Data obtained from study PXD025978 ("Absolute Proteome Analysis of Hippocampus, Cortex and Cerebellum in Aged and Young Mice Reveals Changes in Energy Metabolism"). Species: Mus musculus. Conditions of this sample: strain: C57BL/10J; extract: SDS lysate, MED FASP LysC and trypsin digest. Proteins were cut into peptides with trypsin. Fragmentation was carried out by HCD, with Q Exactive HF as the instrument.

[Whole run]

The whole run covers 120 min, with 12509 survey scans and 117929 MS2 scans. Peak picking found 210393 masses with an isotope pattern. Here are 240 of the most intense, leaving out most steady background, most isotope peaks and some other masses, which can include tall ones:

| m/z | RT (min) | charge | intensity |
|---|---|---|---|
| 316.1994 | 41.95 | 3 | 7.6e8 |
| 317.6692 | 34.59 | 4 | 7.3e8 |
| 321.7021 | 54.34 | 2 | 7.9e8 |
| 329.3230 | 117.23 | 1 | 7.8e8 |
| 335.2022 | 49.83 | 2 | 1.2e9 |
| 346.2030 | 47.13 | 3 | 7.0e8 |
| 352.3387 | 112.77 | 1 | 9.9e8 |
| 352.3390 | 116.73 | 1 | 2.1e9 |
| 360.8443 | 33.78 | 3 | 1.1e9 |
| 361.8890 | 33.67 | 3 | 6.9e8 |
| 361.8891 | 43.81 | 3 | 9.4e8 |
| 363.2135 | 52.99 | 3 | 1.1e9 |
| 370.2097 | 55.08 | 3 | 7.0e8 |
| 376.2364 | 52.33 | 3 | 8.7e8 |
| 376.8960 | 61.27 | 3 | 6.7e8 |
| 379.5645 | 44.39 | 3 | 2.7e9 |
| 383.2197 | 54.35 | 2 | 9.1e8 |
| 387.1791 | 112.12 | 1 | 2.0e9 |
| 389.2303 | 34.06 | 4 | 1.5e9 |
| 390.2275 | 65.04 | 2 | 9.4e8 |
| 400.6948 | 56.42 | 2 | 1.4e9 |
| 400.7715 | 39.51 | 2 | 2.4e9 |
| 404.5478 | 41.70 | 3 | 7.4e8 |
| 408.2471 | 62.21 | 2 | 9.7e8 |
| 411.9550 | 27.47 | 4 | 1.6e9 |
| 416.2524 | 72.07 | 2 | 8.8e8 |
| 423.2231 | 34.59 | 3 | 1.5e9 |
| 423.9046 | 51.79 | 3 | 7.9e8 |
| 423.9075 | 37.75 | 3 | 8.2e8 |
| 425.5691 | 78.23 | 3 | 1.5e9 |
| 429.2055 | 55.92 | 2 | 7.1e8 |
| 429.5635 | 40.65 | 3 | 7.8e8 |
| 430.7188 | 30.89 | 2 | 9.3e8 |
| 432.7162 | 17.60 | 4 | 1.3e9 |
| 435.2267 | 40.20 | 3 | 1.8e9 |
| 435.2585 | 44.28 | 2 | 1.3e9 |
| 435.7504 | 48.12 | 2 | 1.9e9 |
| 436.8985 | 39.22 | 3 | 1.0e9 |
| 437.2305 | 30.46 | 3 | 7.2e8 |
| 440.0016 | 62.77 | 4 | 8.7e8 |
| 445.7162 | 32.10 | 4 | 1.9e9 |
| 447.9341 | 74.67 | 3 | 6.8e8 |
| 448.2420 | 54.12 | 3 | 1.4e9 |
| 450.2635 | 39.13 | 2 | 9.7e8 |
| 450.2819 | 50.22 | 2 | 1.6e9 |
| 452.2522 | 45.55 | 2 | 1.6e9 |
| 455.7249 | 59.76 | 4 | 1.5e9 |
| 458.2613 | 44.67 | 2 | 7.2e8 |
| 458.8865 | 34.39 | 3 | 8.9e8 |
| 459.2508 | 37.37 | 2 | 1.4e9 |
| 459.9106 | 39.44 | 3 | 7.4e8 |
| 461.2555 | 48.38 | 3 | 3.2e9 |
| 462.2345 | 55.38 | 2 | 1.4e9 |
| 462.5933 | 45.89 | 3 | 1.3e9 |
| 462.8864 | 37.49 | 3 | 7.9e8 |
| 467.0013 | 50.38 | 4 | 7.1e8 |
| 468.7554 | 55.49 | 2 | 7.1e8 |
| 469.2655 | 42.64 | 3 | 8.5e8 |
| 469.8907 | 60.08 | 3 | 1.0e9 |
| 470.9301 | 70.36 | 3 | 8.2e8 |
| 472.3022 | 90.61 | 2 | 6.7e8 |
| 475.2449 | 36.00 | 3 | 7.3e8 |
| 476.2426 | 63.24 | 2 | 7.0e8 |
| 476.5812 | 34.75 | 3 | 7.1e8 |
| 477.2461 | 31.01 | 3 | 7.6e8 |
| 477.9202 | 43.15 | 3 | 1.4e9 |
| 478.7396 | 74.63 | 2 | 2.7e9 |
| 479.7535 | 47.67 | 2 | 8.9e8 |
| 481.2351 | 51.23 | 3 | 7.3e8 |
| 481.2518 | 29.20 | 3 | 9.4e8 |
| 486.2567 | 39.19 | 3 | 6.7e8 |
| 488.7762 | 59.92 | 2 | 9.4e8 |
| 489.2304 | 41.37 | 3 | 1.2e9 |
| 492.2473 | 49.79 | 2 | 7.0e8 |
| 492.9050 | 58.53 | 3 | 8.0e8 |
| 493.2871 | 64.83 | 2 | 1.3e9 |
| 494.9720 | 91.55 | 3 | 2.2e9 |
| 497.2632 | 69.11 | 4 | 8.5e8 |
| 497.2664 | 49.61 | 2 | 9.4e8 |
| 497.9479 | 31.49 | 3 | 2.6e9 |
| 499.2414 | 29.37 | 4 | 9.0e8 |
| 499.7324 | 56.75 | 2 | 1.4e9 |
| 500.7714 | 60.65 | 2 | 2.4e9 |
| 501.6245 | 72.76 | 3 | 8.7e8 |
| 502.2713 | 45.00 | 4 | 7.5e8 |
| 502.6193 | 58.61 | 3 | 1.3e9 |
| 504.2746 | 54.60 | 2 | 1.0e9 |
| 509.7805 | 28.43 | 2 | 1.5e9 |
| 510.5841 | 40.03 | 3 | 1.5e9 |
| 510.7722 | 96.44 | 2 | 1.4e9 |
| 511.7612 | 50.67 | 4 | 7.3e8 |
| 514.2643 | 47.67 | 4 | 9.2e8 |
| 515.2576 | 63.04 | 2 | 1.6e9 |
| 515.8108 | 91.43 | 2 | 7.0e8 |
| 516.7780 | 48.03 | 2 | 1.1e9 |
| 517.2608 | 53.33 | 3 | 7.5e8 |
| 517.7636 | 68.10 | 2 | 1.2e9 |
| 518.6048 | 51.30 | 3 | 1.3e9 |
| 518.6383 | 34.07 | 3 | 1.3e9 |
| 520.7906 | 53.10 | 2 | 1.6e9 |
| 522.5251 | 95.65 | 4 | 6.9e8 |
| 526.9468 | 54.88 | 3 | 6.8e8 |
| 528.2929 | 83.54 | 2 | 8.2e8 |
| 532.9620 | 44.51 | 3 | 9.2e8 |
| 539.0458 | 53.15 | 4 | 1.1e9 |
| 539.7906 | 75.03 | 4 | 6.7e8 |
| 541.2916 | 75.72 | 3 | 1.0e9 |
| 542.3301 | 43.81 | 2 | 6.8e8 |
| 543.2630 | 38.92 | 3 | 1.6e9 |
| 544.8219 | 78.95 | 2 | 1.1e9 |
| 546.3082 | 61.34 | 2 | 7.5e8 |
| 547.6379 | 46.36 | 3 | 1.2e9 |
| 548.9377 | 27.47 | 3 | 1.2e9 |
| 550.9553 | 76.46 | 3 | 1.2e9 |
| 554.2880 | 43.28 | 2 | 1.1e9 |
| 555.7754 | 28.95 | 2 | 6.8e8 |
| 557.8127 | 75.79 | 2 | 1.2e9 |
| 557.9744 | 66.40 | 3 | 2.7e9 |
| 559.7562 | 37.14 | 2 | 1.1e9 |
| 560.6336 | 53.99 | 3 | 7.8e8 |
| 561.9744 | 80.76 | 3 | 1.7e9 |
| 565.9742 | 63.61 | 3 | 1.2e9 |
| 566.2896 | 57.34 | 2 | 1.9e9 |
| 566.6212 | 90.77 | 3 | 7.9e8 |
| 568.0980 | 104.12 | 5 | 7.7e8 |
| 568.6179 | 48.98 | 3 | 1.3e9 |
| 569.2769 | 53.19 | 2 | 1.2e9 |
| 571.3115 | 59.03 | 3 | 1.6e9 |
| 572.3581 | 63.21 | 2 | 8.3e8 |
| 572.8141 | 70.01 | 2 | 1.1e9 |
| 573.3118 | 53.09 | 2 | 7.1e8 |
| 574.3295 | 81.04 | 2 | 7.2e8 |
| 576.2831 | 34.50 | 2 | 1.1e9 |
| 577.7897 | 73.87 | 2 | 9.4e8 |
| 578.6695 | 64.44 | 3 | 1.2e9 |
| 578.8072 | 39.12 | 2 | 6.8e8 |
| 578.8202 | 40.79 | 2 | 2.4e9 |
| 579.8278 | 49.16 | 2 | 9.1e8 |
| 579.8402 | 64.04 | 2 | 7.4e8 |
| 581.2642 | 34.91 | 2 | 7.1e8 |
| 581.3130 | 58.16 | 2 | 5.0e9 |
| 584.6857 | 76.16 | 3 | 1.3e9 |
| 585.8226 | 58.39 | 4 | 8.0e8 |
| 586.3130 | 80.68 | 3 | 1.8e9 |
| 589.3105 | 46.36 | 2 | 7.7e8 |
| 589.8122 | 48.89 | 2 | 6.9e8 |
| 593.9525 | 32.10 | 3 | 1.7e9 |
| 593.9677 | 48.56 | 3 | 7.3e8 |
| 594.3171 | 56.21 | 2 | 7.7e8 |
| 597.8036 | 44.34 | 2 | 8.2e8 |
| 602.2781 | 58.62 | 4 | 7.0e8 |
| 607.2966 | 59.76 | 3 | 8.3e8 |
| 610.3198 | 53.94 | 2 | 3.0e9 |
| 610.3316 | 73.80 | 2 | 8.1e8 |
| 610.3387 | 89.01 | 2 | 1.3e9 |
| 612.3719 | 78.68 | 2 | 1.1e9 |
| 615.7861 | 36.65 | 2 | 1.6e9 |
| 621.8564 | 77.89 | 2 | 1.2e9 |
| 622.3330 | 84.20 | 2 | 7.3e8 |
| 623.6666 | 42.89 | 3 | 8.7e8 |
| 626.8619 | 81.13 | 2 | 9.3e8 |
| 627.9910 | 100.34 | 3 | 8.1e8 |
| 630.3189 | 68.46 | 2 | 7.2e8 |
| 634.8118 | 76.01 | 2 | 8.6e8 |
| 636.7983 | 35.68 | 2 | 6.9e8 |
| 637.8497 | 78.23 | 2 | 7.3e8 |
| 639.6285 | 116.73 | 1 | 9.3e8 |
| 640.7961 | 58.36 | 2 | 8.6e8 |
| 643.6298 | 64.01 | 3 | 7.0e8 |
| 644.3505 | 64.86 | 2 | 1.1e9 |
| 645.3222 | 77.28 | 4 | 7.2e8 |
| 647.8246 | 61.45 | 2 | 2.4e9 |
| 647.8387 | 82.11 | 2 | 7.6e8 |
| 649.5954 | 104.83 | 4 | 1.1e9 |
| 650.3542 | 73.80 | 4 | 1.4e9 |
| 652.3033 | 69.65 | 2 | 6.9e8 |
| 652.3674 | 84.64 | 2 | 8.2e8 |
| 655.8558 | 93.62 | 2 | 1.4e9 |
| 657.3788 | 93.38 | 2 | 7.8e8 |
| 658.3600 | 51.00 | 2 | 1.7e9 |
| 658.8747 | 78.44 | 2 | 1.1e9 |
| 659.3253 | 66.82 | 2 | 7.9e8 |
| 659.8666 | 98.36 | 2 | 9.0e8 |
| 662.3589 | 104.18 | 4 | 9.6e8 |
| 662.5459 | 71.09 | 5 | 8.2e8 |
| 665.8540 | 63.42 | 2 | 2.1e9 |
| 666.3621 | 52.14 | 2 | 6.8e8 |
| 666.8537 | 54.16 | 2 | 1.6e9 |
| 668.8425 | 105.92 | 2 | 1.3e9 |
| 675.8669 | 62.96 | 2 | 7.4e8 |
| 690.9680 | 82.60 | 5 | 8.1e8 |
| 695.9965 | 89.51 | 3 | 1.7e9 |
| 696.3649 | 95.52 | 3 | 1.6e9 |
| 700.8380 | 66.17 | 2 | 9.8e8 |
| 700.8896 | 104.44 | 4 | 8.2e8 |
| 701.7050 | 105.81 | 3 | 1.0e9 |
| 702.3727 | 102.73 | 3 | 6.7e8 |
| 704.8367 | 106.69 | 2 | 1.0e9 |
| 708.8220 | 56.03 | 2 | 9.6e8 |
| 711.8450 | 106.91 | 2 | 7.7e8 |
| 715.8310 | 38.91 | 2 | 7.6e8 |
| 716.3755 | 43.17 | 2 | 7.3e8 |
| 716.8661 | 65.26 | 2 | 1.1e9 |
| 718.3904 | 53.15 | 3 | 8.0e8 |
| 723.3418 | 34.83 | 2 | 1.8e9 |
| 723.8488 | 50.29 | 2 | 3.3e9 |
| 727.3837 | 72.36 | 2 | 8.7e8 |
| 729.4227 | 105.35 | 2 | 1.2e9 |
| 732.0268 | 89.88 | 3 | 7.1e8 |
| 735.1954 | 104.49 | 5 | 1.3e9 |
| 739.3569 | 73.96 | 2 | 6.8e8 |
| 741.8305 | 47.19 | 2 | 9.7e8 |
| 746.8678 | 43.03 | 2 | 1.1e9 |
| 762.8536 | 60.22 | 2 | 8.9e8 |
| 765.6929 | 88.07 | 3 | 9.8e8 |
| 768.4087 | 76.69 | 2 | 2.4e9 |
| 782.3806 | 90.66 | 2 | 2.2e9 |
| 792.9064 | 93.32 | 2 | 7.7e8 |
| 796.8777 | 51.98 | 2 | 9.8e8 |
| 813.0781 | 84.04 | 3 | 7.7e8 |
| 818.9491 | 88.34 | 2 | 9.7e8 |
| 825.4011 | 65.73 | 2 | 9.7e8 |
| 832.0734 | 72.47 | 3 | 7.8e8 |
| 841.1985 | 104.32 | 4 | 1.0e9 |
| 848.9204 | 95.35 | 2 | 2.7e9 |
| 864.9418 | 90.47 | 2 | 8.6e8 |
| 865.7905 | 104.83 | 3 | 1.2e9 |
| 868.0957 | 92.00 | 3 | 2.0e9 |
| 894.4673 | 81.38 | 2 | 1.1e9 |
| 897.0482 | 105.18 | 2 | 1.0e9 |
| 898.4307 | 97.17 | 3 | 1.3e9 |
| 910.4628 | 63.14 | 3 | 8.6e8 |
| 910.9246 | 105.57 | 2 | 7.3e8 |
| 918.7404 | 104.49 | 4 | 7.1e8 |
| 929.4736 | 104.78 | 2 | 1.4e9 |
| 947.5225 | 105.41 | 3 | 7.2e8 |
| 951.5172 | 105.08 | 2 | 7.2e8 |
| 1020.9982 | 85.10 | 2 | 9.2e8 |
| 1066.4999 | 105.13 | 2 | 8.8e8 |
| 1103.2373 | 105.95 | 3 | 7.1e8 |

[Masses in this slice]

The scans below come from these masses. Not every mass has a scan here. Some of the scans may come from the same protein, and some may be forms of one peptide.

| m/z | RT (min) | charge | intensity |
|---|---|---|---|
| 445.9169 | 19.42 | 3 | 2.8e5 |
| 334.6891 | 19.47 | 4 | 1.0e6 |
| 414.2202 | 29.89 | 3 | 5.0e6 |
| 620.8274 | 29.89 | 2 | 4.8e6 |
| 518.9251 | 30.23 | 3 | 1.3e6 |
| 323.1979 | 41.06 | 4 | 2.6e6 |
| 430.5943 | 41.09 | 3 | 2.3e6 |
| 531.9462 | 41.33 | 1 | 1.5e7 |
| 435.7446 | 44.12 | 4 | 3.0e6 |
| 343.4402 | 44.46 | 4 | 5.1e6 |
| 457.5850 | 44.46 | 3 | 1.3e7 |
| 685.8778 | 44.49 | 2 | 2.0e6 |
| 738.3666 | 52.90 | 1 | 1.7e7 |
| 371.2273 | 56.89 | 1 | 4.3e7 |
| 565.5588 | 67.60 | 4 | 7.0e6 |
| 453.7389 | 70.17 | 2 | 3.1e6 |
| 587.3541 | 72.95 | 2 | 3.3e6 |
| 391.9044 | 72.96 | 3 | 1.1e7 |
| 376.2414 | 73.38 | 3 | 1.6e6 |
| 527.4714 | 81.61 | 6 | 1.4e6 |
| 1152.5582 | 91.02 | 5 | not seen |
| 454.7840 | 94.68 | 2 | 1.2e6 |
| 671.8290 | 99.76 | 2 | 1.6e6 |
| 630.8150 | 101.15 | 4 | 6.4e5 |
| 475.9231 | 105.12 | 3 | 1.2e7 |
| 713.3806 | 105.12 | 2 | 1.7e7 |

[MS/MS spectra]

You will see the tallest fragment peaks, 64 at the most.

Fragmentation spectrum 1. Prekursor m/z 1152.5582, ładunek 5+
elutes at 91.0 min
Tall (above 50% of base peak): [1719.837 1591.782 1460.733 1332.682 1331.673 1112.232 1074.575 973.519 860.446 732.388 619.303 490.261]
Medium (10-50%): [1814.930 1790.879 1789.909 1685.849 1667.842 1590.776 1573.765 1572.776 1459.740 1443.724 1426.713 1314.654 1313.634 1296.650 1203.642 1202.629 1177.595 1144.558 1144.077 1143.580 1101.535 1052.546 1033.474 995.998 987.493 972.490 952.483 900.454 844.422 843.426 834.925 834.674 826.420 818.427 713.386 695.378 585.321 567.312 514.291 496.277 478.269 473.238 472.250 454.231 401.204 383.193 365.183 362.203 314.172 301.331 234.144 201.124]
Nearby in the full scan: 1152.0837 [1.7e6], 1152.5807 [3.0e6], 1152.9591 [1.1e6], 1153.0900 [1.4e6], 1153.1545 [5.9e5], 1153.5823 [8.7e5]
Interpreted peaks: no ion series assigned
Leading candidate: unassigned
Part of the spectrum fits: EALSLAQMQEQTLQLEQQSK, 2+, precursor 1152.09. Ions: y2 234.144, b3 314.172, y3 362.203, b4 401.204, y4 490.261, b5 514.291, b6 585.321, y5 619.303, b7 713.386, y6 732.388, b8 844.422, y7 860.446, y9 1074.575, y11 1331.673, b13 1443.724, y12 1459.740, y13 1590.776

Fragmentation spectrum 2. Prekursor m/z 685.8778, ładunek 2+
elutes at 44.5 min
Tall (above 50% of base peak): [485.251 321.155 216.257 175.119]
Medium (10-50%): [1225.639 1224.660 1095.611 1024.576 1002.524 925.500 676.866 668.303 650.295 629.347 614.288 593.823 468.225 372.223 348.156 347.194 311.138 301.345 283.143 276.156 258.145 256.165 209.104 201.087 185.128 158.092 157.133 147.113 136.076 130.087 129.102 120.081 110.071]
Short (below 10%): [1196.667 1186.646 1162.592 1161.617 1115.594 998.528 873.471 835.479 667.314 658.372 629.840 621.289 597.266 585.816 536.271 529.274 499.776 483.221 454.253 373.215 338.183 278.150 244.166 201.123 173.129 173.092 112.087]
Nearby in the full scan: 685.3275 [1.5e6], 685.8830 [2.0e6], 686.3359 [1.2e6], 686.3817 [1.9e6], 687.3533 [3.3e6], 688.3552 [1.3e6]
Interpreted peaks:
147.113 y1
276.156 y2
536.271 y4
529.274 y8++
585.816 y9++
201.123 b2
835.479 b7
998.528 b8
499.776 b8++
129.102 y1-H2O
130.087 y1-NH3
258.145 y2-H2O
173.129 a2
676.866 p-H2O++
110.071 imm. H
112.087 imm. R-NH3
136.076 imm. Y
Leading candidate: SLLHLRDYPEK
Match probability: 0.99
Other candidates: none close
From: 1-acyl-sn-glycerol-3-phosphate acyltransferase delta (Agpat4, Q8K4X7)

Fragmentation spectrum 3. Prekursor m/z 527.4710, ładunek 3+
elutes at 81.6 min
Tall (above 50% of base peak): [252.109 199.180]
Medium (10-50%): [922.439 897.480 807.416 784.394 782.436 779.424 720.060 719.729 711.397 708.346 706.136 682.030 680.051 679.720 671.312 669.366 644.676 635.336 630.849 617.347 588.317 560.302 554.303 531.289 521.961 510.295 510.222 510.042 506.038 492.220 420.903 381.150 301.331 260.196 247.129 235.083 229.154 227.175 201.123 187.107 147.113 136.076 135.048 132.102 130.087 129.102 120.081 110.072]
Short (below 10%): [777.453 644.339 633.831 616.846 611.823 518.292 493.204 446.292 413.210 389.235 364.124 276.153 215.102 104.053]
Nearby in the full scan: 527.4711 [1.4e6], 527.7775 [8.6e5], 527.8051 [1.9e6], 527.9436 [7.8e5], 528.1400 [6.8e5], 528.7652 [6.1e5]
Interpreted peaks: no ion series assigned
Leading candidate: no reliable match

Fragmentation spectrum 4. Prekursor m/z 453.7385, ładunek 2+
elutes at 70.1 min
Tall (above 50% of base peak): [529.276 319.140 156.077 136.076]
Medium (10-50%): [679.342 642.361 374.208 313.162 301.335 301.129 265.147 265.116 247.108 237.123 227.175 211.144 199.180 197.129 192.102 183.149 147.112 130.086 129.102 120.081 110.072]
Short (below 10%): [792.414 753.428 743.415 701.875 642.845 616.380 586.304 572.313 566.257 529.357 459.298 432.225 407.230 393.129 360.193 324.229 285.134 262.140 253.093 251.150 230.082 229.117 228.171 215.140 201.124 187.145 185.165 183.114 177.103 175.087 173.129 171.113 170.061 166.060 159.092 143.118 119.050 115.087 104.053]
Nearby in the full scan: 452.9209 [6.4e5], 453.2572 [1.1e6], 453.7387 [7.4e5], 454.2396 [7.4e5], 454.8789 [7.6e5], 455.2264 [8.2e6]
Interpreted peaks:
156.077 y1
319.140 y2
432.225 y3
529.276 y4
265.147 y4++
642.361 y5
743.415 y6
265.116 b2
301.129 y2-H2O
247.108 b2-H2O
360.193 b3-H2O
237.123 a2
183.149 int(LP-CO)
187.145 int(TL-CO)
197.129 int(TL-H2O)
211.144 int(LP)
215.140 int(TL)
324.229 int(LPL)
374.208 int(PLY)
110.072 imm. H
136.076 imm. Y
Leading candidate: YTLPLYH
Match probability: 0.99
Other candidates: none close
From: Aminopeptidase B (Rnpep, Q8VCT3)

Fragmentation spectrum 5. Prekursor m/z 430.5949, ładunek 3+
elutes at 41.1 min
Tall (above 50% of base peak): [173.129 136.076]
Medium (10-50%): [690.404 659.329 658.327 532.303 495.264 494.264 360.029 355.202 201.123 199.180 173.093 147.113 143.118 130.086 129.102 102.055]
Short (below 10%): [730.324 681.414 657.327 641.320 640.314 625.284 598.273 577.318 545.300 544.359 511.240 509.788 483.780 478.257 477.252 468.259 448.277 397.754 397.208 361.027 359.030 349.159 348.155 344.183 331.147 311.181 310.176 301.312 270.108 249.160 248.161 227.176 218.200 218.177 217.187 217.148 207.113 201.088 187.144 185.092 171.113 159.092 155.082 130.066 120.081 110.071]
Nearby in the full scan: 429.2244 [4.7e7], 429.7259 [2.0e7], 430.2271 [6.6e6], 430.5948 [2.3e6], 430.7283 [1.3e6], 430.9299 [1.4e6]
Interpreted peaks:
147.113 y1
544.359 y4
681.414 y5
397.754 y6++
483.780 y8++
532.303 y9++
227.176 b2
129.102 y1-H2O
130.086 y1-NH3
199.180 a2
110.071 imm. H
Leading candidate: LLPGDIHQIRK
Match probability: 0.99
Other candidates: none close
From: Dedicator of cytokinesis protein 1 (Dock1, Q8BUR4)

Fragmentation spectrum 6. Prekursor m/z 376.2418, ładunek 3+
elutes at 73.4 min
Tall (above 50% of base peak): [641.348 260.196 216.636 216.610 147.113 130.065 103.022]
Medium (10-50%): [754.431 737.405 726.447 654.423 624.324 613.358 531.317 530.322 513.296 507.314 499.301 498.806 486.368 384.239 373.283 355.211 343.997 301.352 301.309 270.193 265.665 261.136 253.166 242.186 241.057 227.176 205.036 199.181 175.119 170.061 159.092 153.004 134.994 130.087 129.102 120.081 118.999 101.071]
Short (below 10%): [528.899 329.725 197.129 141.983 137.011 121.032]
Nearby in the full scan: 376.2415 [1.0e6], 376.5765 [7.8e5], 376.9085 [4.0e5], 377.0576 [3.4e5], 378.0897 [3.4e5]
Interpreted peaks:
147.113 y1
260.196 y2
373.283 y3
486.368 y4
507.314 y8++
270.193 b2
513.296 b4
641.348 b5
754.431 b6
129.102 y1-H2O
130.087 y1-NH3
242.186 y2-H2O
654.423 y6-NH3
498.806 y8-NH3++
253.166 b2-NH3
624.324 b5-NH3
737.405 b6-NH3
613.358 a5
199.181 int(II-CO)
227.176 int(II)
101.071 imm. Q
159.092 imm. W
Leading candidate: LRWGQIILK
Match probability: 0.99
Other candidates: none close
From: Aminopeptidase B (Rnpep, Q8VCT3)

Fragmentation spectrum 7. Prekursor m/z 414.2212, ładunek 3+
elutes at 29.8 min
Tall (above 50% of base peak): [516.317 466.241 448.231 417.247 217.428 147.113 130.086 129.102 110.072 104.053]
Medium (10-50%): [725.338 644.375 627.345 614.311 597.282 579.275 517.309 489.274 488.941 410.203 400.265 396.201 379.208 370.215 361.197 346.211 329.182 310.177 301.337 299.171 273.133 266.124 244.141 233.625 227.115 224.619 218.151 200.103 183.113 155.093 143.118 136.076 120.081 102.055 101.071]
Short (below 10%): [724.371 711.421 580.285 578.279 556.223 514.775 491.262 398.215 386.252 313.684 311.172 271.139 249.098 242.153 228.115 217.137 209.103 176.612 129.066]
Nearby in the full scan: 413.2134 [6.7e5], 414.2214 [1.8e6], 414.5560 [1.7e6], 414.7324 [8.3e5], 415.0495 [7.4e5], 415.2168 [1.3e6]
Interpreted peaks:
147.113 y1
218.151 y2
346.211 y3
417.247 y4
516.317 y5
644.375 y6
266.124 b2
379.208 b3
466.241 b4
233.625 b4++
597.282 b5
725.338 b6
448.231 b8++
129.102 y1-H2O
130.086 y1-NH3
329.182 y3-NH3
627.345 y6-NH3
249.098 b2-NH3
361.197 b3-H2O
224.619 b4-H2O++
579.275 b5-H2O
200.103 int(AQ)
271.139 int(AQA)
299.171 int(QVA)
101.071 imm. Q
104.053 imm. M
110.072 imm. H
Leading candidate: HQISMQVAQAK
Match probability: 0.99
Other candidates: none close
From: 1-acyl-sn-glycerol-3-phosphate acyltransferase delta (Agpat4, Q8K4X7)

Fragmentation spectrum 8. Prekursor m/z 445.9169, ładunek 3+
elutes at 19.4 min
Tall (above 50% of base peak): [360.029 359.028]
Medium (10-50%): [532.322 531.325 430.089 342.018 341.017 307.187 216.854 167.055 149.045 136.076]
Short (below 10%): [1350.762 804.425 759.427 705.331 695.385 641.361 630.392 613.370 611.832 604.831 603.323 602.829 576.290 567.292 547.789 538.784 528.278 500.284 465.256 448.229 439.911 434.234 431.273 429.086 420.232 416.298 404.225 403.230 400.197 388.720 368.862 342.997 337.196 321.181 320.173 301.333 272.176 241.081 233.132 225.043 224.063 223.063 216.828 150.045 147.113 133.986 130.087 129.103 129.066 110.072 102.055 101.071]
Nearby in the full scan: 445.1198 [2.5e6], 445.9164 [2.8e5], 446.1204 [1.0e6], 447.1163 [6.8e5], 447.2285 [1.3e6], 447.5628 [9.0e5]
Interpreted peaks:
147.113 y1
431.273 y3
532.322 y4
695.385 y5
611.832 y9++
528.278 b4
641.361 b5
321.181 b5++
804.425 b6
129.103 y1-H2O
130.087 y1-NH3
602.829 y9-H2O++
603.323 y9-NH3++
500.284 a4
613.370 a5
439.911 p-H2O+++
101.071 imm. Q
102.055 imm. E
136.076 imm. Y
Leading candidate: LERELYTQRK
Match probability: 0.99
Other candidates: none close
From: Protein LZIC (Lzic, Q8K3C3)

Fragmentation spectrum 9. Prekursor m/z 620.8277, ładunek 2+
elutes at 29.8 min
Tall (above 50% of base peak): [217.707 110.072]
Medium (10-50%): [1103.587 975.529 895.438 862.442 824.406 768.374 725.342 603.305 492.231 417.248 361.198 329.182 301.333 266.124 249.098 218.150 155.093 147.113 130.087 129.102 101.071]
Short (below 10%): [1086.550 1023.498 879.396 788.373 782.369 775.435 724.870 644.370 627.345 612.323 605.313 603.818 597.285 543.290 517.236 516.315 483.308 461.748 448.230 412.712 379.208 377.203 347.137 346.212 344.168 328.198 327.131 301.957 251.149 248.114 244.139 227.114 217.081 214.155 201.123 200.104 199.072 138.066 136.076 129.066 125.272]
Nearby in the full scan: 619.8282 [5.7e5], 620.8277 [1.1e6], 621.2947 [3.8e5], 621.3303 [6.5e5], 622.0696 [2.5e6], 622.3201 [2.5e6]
Same neutral mass as scan 7, in a different charge state and at about the same time. The peaks in common include scan 7's b6, b8++, y1, y2, y3, y4, y5 and y6.
Interpreted peaks:
147.113 y1
218.150 y2
346.212 y3
417.248 y4
516.315 y5
644.370 y6
862.442 y8
975.529 y9
1103.587 y10
266.124 b2
379.208 b3
597.285 b5
725.342 b6
824.406 b7
412.712 b7++
895.438 b8
448.230 b8++
1023.498 b9
129.102 y1-H2O
130.087 y1-NH3
201.123 y2-NH3
328.198 y3-H2O
329.182 y3-NH3
627.345 y6-NH3
1086.550 y10-NH3
543.290 y10-H2O++
248.114 b2-H2O
249.098 b2-NH3
361.198 b3-H2O
612.323 p-NH3++
200.104 int(AQ)
347.137 int(SMQ)
101.071 imm. Q
110.072 imm. H
Leading candidate: HQISMQVAQAK
Match probability: 0.99
Other candidates: none close
From: 1-acyl-sn-glycerol-3-phosphate acyltransferase delta (Agpat4, Q8K4X7)

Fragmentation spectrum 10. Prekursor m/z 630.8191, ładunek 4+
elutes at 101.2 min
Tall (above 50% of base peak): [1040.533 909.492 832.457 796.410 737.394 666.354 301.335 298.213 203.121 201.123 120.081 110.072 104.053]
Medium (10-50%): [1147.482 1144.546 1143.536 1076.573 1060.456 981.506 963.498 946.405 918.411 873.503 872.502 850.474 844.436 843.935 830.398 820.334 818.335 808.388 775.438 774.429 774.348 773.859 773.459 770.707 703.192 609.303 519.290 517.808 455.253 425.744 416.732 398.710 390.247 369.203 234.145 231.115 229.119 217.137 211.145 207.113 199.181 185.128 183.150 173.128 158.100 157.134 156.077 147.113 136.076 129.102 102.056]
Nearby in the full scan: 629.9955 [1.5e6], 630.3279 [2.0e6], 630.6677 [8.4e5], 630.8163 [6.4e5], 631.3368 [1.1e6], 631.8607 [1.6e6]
Interpreted peaks:
147.113 y1
737.394 y6
369.203 y6++
850.474 y7
425.744 y7++
981.506 y8
519.290 b4
129.102 y1-H2O
832.457 y7-H2O
416.732 y7-H2O++
963.498 y8-H2O
104.053 imm. M
120.081 imm. F
136.076 imm. Y
Leading candidate: YINKNGGQSPYFIGMLISM[Oxidation]DKK
Match probability: 0.35
Other candidates: none close
From: Macrophage mannose receptor 1 (Mrc1, Q61830), if the peptide is right

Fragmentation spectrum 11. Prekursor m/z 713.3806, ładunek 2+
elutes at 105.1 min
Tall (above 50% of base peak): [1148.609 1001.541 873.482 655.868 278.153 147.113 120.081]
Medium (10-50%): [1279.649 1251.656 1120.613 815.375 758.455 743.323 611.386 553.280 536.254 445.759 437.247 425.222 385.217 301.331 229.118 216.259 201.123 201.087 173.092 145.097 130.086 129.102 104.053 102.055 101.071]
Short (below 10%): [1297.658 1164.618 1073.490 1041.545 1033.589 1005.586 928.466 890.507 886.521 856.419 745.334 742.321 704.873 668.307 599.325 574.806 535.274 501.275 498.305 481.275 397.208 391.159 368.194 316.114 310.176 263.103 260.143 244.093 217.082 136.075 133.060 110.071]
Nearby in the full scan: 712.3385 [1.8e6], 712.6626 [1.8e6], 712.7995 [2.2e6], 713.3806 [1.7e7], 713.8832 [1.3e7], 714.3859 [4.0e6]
Interpreted peaks:
147.113 y1
278.153 y2
425.222 y3
553.280 y4
668.307 y5
815.375 y6
928.466 y7
1041.545 y8
599.325 y9++
655.868 y10++
229.118 b2
385.217 b3
498.305 b4
611.386 b5
758.455 b6
873.482 b7
437.247 b7++
1001.541 b8
501.275 b8++
1148.609 b9
574.806 b9++
1279.649 b10
129.102 y1-H2O
130.086 y1-NH3
260.143 y2-H2O
536.254 y4-NH3
368.194 b3-NH3
481.275 b4-NH3
201.123 a2
1120.613 a9
1251.656 a10
704.873 p-NH3++
244.093 int(DQ)
263.103 int(FD)
391.159 int(FDQ)
101.071 imm. Q
104.053 imm. M
120.081 imm. F
Leading candidate: DLRLLFDQFMK
Match probability: 0.99
Other candidates: none close
From: Acyl-coenzyme A thioesterase THEM4 (Them4, Q3UUI3)

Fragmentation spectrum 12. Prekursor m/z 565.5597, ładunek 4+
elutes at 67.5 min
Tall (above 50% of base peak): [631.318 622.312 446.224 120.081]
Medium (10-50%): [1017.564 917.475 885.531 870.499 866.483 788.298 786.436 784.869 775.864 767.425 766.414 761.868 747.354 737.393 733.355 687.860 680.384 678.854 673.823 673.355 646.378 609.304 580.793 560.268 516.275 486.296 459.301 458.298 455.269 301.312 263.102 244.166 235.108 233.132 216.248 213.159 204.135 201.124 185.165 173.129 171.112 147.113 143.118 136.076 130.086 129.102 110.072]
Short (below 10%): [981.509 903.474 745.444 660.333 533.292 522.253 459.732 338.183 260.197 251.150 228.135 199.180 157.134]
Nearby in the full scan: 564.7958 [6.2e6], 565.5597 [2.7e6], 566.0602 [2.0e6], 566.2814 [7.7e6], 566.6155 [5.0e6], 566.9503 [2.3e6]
Interpreted peaks:
147.113 y1
446.224 y4
560.268 y5
673.355 y6
786.436 y7
201.124 b2
338.183 b3
459.732 b8++
516.275 b9++
580.793 b10++
631.318 b11++
687.860 b12++
737.393 b13++
129.102 y1-H2O
130.086 y1-NH3
622.312 b11-H2O++
678.854 b12-H2O++
173.129 a2
185.165 int(LV-CO)
213.159 int(LV)
228.135 int(LN)
251.150 int(LH)
110.072 imm. H
Leading candidate: SLHHRGETLETLVLLNPSDK
Match probability: 0.99
Other candidates: none close
From: Microtubule-associated protein 1S (Map1s, Q8C052)

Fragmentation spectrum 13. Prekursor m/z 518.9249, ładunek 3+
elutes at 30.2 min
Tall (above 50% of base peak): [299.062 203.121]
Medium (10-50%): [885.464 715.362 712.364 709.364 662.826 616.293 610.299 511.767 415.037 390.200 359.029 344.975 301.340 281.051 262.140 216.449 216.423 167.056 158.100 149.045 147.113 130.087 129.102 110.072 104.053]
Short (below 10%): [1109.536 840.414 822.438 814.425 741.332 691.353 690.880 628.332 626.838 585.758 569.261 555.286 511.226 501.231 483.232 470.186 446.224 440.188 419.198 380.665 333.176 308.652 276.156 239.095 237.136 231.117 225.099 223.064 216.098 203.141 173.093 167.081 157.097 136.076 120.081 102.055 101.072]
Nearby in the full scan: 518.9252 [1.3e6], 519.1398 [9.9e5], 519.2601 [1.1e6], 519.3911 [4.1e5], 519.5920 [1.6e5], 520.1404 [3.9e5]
Interpreted peaks:
147.113 y1
262.140 y2
333.176 y3
390.200 y4
616.293 y6
308.652 y6++
715.362 y7
814.425 y8
885.464 y9
511.767 y10++
555.286 y11++
662.826 y13++
712.364 y14++
231.117 b2
741.332 b7
840.414 b8
129.102 y1-H2O
130.087 y1-NH3
501.231 y5-H2O
610.299 y12-H2O++
203.121 a2
216.098 int(SQ)
225.099 int(SH)
440.188 int(SQSH)
470.186 int(PEGAD)
101.072 imm. Q
102.055 imm. E
104.053 imm. M
110.072 imm. H
Leading candidate: MVSQSHAVVPEGADK
Match probability: 0.99
Other candidates: none close
From: Macrophage mannose receptor 1 (Mrc1, Q61830)

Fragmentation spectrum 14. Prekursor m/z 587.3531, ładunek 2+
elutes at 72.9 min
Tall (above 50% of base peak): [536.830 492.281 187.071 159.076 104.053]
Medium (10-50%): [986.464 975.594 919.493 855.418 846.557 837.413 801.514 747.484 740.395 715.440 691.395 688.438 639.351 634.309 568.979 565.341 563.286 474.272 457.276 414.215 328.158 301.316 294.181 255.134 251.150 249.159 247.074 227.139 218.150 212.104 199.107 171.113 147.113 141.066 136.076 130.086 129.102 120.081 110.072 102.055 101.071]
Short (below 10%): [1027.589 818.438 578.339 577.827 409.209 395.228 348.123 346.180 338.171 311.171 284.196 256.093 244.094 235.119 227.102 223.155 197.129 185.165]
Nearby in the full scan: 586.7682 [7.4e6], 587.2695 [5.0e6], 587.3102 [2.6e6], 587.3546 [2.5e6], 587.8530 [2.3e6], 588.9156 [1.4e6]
Interpreted peaks:
147.113 y1
218.150 y2
747.484 y6
846.557 y7
975.594 y8
536.830 y9++
199.107 b2
1027.589 b9
129.102 y1-H2O
130.086 y1-NH3
409.209 b4-H2O
171.113 a2
578.339 p-H2O++
102.055 imm. E
120.081 imm. F
Leading candidate: TPEVIRLFAK
Match probability: 0.99
Other candidates: none close
From: Protein LZIC (Lzic, Q8K3C3)
Likely co-fragmented peptide: GEMDTFPTFK, 2+, precursor 586.77. Ions: b2 187.071, y2 294.181, y3 395.228, y4 492.281, y5 639.351, y6 740.395, y7 855.418, y8 986.464

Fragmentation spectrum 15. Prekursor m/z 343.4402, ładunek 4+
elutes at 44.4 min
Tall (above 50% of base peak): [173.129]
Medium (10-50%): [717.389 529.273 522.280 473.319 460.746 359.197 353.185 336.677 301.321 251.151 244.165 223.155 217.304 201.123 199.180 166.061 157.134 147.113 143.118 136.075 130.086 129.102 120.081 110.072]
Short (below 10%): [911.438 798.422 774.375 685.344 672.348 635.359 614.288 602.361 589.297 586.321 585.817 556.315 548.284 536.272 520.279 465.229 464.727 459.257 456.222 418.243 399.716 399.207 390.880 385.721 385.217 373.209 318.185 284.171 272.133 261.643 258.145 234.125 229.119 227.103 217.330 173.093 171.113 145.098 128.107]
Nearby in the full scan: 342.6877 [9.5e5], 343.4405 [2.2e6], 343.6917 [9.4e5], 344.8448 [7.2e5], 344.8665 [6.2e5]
The same neutral mass as scan 2, at another charge and at about the same time. The peaks in common include that scan's b2, y1, y4, y8++ and y9++.
Interpreted peaks:
147.113 y1
373.209 y3
536.272 y4
460.746 y7++
529.273 y8++
353.185 y8+++
585.817 y9++
390.880 y9+++
201.123 b2
418.243 b7++
129.102 y1-H2O
130.086 y1-NH3
258.145 y2-H2O
173.129 a2
223.155 int(LH-CO)
227.103 int(PE)
251.151 int(LH)
272.133 int(RD)
385.217 int(LRD)
522.280 int(HLRD)
548.284 int(LRDY)
110.072 imm. H
136.075 imm. Y
586.321 y9++ isotope
Leading candidate: SLLHLRDYPEK
Match probability: 0.99
Other candidates: none close
From: 1-acyl-sn-glycerol-3-phosphate acyltransferase delta (Agpat4, Q8K4X7)

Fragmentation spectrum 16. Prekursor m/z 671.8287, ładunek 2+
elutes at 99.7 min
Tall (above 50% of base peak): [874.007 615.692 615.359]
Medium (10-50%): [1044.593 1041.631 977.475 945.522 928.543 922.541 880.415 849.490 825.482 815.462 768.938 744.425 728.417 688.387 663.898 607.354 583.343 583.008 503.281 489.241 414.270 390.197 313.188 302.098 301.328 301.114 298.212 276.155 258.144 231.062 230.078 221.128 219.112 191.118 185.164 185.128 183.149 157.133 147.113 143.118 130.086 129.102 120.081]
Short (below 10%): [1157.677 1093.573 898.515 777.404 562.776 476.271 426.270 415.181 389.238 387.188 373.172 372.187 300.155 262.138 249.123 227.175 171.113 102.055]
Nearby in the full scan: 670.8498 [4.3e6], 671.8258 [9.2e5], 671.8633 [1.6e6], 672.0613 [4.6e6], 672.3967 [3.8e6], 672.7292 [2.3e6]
Interpreted peaks:
147.113 y1
414.270 y4
880.415 y8
977.475 y9
489.241 y9++
562.776 y10++
219.112 b2
129.102 y1-H2O
130.086 y1-NH3
191.118 a2
120.081 imm. F
Leading candidate: AFFPCFDTPAVK
Match probability: 0.99
Other candidates: none close
From: Aminopeptidase B (Rnpep, Q8VCT3)

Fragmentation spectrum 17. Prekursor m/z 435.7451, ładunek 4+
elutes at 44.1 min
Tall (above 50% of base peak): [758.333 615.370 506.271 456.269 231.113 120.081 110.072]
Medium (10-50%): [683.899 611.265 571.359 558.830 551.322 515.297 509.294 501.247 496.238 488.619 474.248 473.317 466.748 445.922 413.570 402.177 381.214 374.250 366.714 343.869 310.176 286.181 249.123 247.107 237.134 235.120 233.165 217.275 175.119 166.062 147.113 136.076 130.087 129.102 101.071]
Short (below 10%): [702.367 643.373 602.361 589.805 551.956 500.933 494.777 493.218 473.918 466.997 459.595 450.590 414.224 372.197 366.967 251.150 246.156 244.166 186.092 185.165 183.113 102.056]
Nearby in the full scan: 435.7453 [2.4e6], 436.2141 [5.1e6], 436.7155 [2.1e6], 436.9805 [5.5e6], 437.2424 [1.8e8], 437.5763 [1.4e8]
Interpreted peaks:
147.113 y1
374.250 y3
473.317 y4
509.294 y9++
558.830 y10++
615.370 y11++
683.899 y12++
456.269 y12+++
488.619 y13+++
366.714 y13++++
129.102 y1-H2O
130.087 y1-NH3
493.218 b4-H2O
589.805 b10-H2O++
102.056 a1
249.123 a2
110.072 imm. H
120.081 imm. F
366.967 y13++++ isotope
Leading candidate: EFPHLVDRTTAVARK
Match probability: 0.99
Other candidates: none close
From: Dedicator of cytokinesis protein 1 (Dock1, Q8BUR4)

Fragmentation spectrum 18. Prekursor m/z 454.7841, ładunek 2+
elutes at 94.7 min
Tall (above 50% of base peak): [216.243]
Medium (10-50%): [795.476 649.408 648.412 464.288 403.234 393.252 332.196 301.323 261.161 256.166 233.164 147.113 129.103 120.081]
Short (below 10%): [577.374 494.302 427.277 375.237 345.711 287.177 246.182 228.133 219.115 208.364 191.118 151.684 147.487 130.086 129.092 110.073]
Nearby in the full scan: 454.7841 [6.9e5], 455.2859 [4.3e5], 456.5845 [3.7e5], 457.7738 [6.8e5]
Interpreted peaks:
147.113 y1
246.182 y2
393.252 y3
464.288 y4
577.374 y5
648.412 y6
795.476 y7
261.161 b2
332.196 b3
129.103 y1-H2O
130.086 y1-NH3
375.237 y3-H2O
427.277 b4-H2O
233.164 a2
191.118 int(FA-CO)
219.115 int(FA)
256.166 int(ALA)
403.234 int(FALA)
120.081 imm. F
Leading candidate: IFALAFVK
Match probability: 0.99
Other candidates: none close
From: Dedicator of cytokinesis protein 1 (Dock1, Q8BUR4)

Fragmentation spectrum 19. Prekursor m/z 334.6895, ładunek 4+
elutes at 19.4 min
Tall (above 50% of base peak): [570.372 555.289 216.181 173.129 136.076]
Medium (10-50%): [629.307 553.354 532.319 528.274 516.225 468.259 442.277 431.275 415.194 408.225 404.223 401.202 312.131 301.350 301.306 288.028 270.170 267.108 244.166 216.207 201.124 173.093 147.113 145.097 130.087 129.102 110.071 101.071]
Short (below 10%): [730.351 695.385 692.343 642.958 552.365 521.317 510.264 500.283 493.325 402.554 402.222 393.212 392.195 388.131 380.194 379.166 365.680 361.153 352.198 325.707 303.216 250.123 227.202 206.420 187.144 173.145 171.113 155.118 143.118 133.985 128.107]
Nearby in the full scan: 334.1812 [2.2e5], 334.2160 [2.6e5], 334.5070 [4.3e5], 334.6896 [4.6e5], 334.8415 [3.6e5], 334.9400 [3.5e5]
The same neutral mass as scan 8, in a different charge state and at about the same time. The peaks in common include that scan's b4, y1, y3, y4 and y5.
Interpreted peaks:
147.113 y1
303.216 y2
431.275 y3
532.319 y4
695.385 y5
408.225 y9+++
528.274 b4
129.102 y1-H2O
130.087 y1-NH3
510.264 b4-H2O
500.283 a4
101.071 imm. Q
136.076 imm. Y
Leading candidate: LERELYTQRK
Match probability: 0.99
Other candidates: none close
From: Protein LZIC (Lzic, Q8K3C3)

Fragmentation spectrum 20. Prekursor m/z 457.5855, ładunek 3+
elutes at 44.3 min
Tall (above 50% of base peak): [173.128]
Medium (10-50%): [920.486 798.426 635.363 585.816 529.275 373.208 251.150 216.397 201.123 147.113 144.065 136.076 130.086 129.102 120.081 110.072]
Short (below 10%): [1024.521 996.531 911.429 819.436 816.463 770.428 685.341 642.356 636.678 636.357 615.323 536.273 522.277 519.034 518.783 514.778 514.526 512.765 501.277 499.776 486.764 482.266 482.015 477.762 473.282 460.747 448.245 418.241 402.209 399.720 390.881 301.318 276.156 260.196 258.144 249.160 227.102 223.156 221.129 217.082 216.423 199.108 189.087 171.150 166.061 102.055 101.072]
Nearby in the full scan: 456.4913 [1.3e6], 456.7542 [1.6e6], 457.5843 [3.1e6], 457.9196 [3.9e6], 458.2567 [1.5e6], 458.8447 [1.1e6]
The same neutral mass as scan 15, at another charge and at about the same time. Shared peaks include scan 15's b7++, y1, y3, y4, y7++, y8++, y9++ and y9+++.
Interpreted peaks:
147.113 y1
276.156 y2
373.208 y3
536.273 y4
920.486 y7
460.747 y7++
529.275 y8++
585.816 y9++
390.881 y9+++
642.356 y10++
201.123 b2
418.241 b7++
499.776 b8++
129.102 y1-H2O
130.086 y1-NH3
258.144 y2-H2O
173.128 a2
199.108 int(PE-CO)
223.156 int(LH-CO)
227.102 int(PE)
251.150 int(LH)
522.277 int(HLRD)
102.055 imm. E
110.072 imm. H
136.076 imm. Y
Leading candidate: SLLHLRDYPEK
Match probability: 0.99
Other candidates: none close
From: 1-acyl-sn-glycerol-3-phosphate acyltransferase delta (Agpat4, Q8K4X7)

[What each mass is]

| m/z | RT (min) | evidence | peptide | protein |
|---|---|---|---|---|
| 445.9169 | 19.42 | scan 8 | LERELYTQRK | Lzic |
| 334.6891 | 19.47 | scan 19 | LERELYTQRK | Lzic |
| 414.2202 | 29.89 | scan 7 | HQISMQVAQAK | Agpat4 |
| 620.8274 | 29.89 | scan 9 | HQISMQVAQAK | Agpat4 |
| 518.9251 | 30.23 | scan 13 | MVSQSHAVVPEGADK | Mrc1 |
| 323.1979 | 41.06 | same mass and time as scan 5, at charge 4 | LLPGDIHQIRK | Dock1 |
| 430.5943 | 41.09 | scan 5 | LLPGDIHQIRK | Dock1 |
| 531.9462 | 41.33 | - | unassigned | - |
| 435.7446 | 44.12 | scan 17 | EFPHLVDRTTAVARK | Dock1 |
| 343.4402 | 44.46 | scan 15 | SLLHLRDYPEK | Agpat4 |
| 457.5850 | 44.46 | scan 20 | SLLHLRDYPEK | Agpat4 |
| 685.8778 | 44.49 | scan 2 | SLLHLRDYPEK | Agpat4 |
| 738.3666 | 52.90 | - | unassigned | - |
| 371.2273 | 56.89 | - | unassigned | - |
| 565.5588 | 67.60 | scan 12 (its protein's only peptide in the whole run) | SLHHRGETLETLVLLNPSDK | Map1s (rests on one peptide) |
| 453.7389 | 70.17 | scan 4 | YTLPLYH | Rnpep |
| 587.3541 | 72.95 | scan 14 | TPEVIRLFAK | Lzic |
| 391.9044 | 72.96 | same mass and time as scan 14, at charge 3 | TPEVIRLFAK | Lzic |
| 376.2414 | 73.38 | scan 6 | LRWGQIILK | Rnpep |
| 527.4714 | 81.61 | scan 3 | unassigned | - |
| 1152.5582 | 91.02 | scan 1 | unassigned | - |
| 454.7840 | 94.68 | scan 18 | IFALAFVK | Dock1 |
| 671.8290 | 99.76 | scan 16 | AFFPCFDTPAVK | Rnpep |
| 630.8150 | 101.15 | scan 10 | YINKNGGQSPYFIGMLISM[Oxidation]DKK (only a guess) | Mrc1, if the peptide is right |
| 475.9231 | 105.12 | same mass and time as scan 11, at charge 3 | DLRLLFDQFMK | Them4 |
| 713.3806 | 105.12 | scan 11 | DLRLLFDQFMK | Them4 |

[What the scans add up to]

- Scans 2, 7, 9, 15 and 20: 2 peptides of 1-acyl-sn-glycerol-3-phosphate acyltransferase delta (Agpat4, Q8K4X7). These scans cover residues 158-168 and 185-195 of its 378 residues.
- Scans 4, 6 and 16: 3 peptides of Aminopeptidase B (Rnpep, Q8VCT3). These scans cover residues 177-188, 573-581 and 603-609 of its 650 residues.
- Scans 5, 17 and 18: 3 peptides of Dedicator of cytokinesis protein 1 (Dock1, Q8BUR4). These scans cover residues 387-412 and 528-535 of its 1865 residues.
- Scans 8, 14 and 19: 2 peptides of Protein LZIC (Lzic, Q8K3C3). These scans cover residues 91-100 and 122-131 of its 190 residues.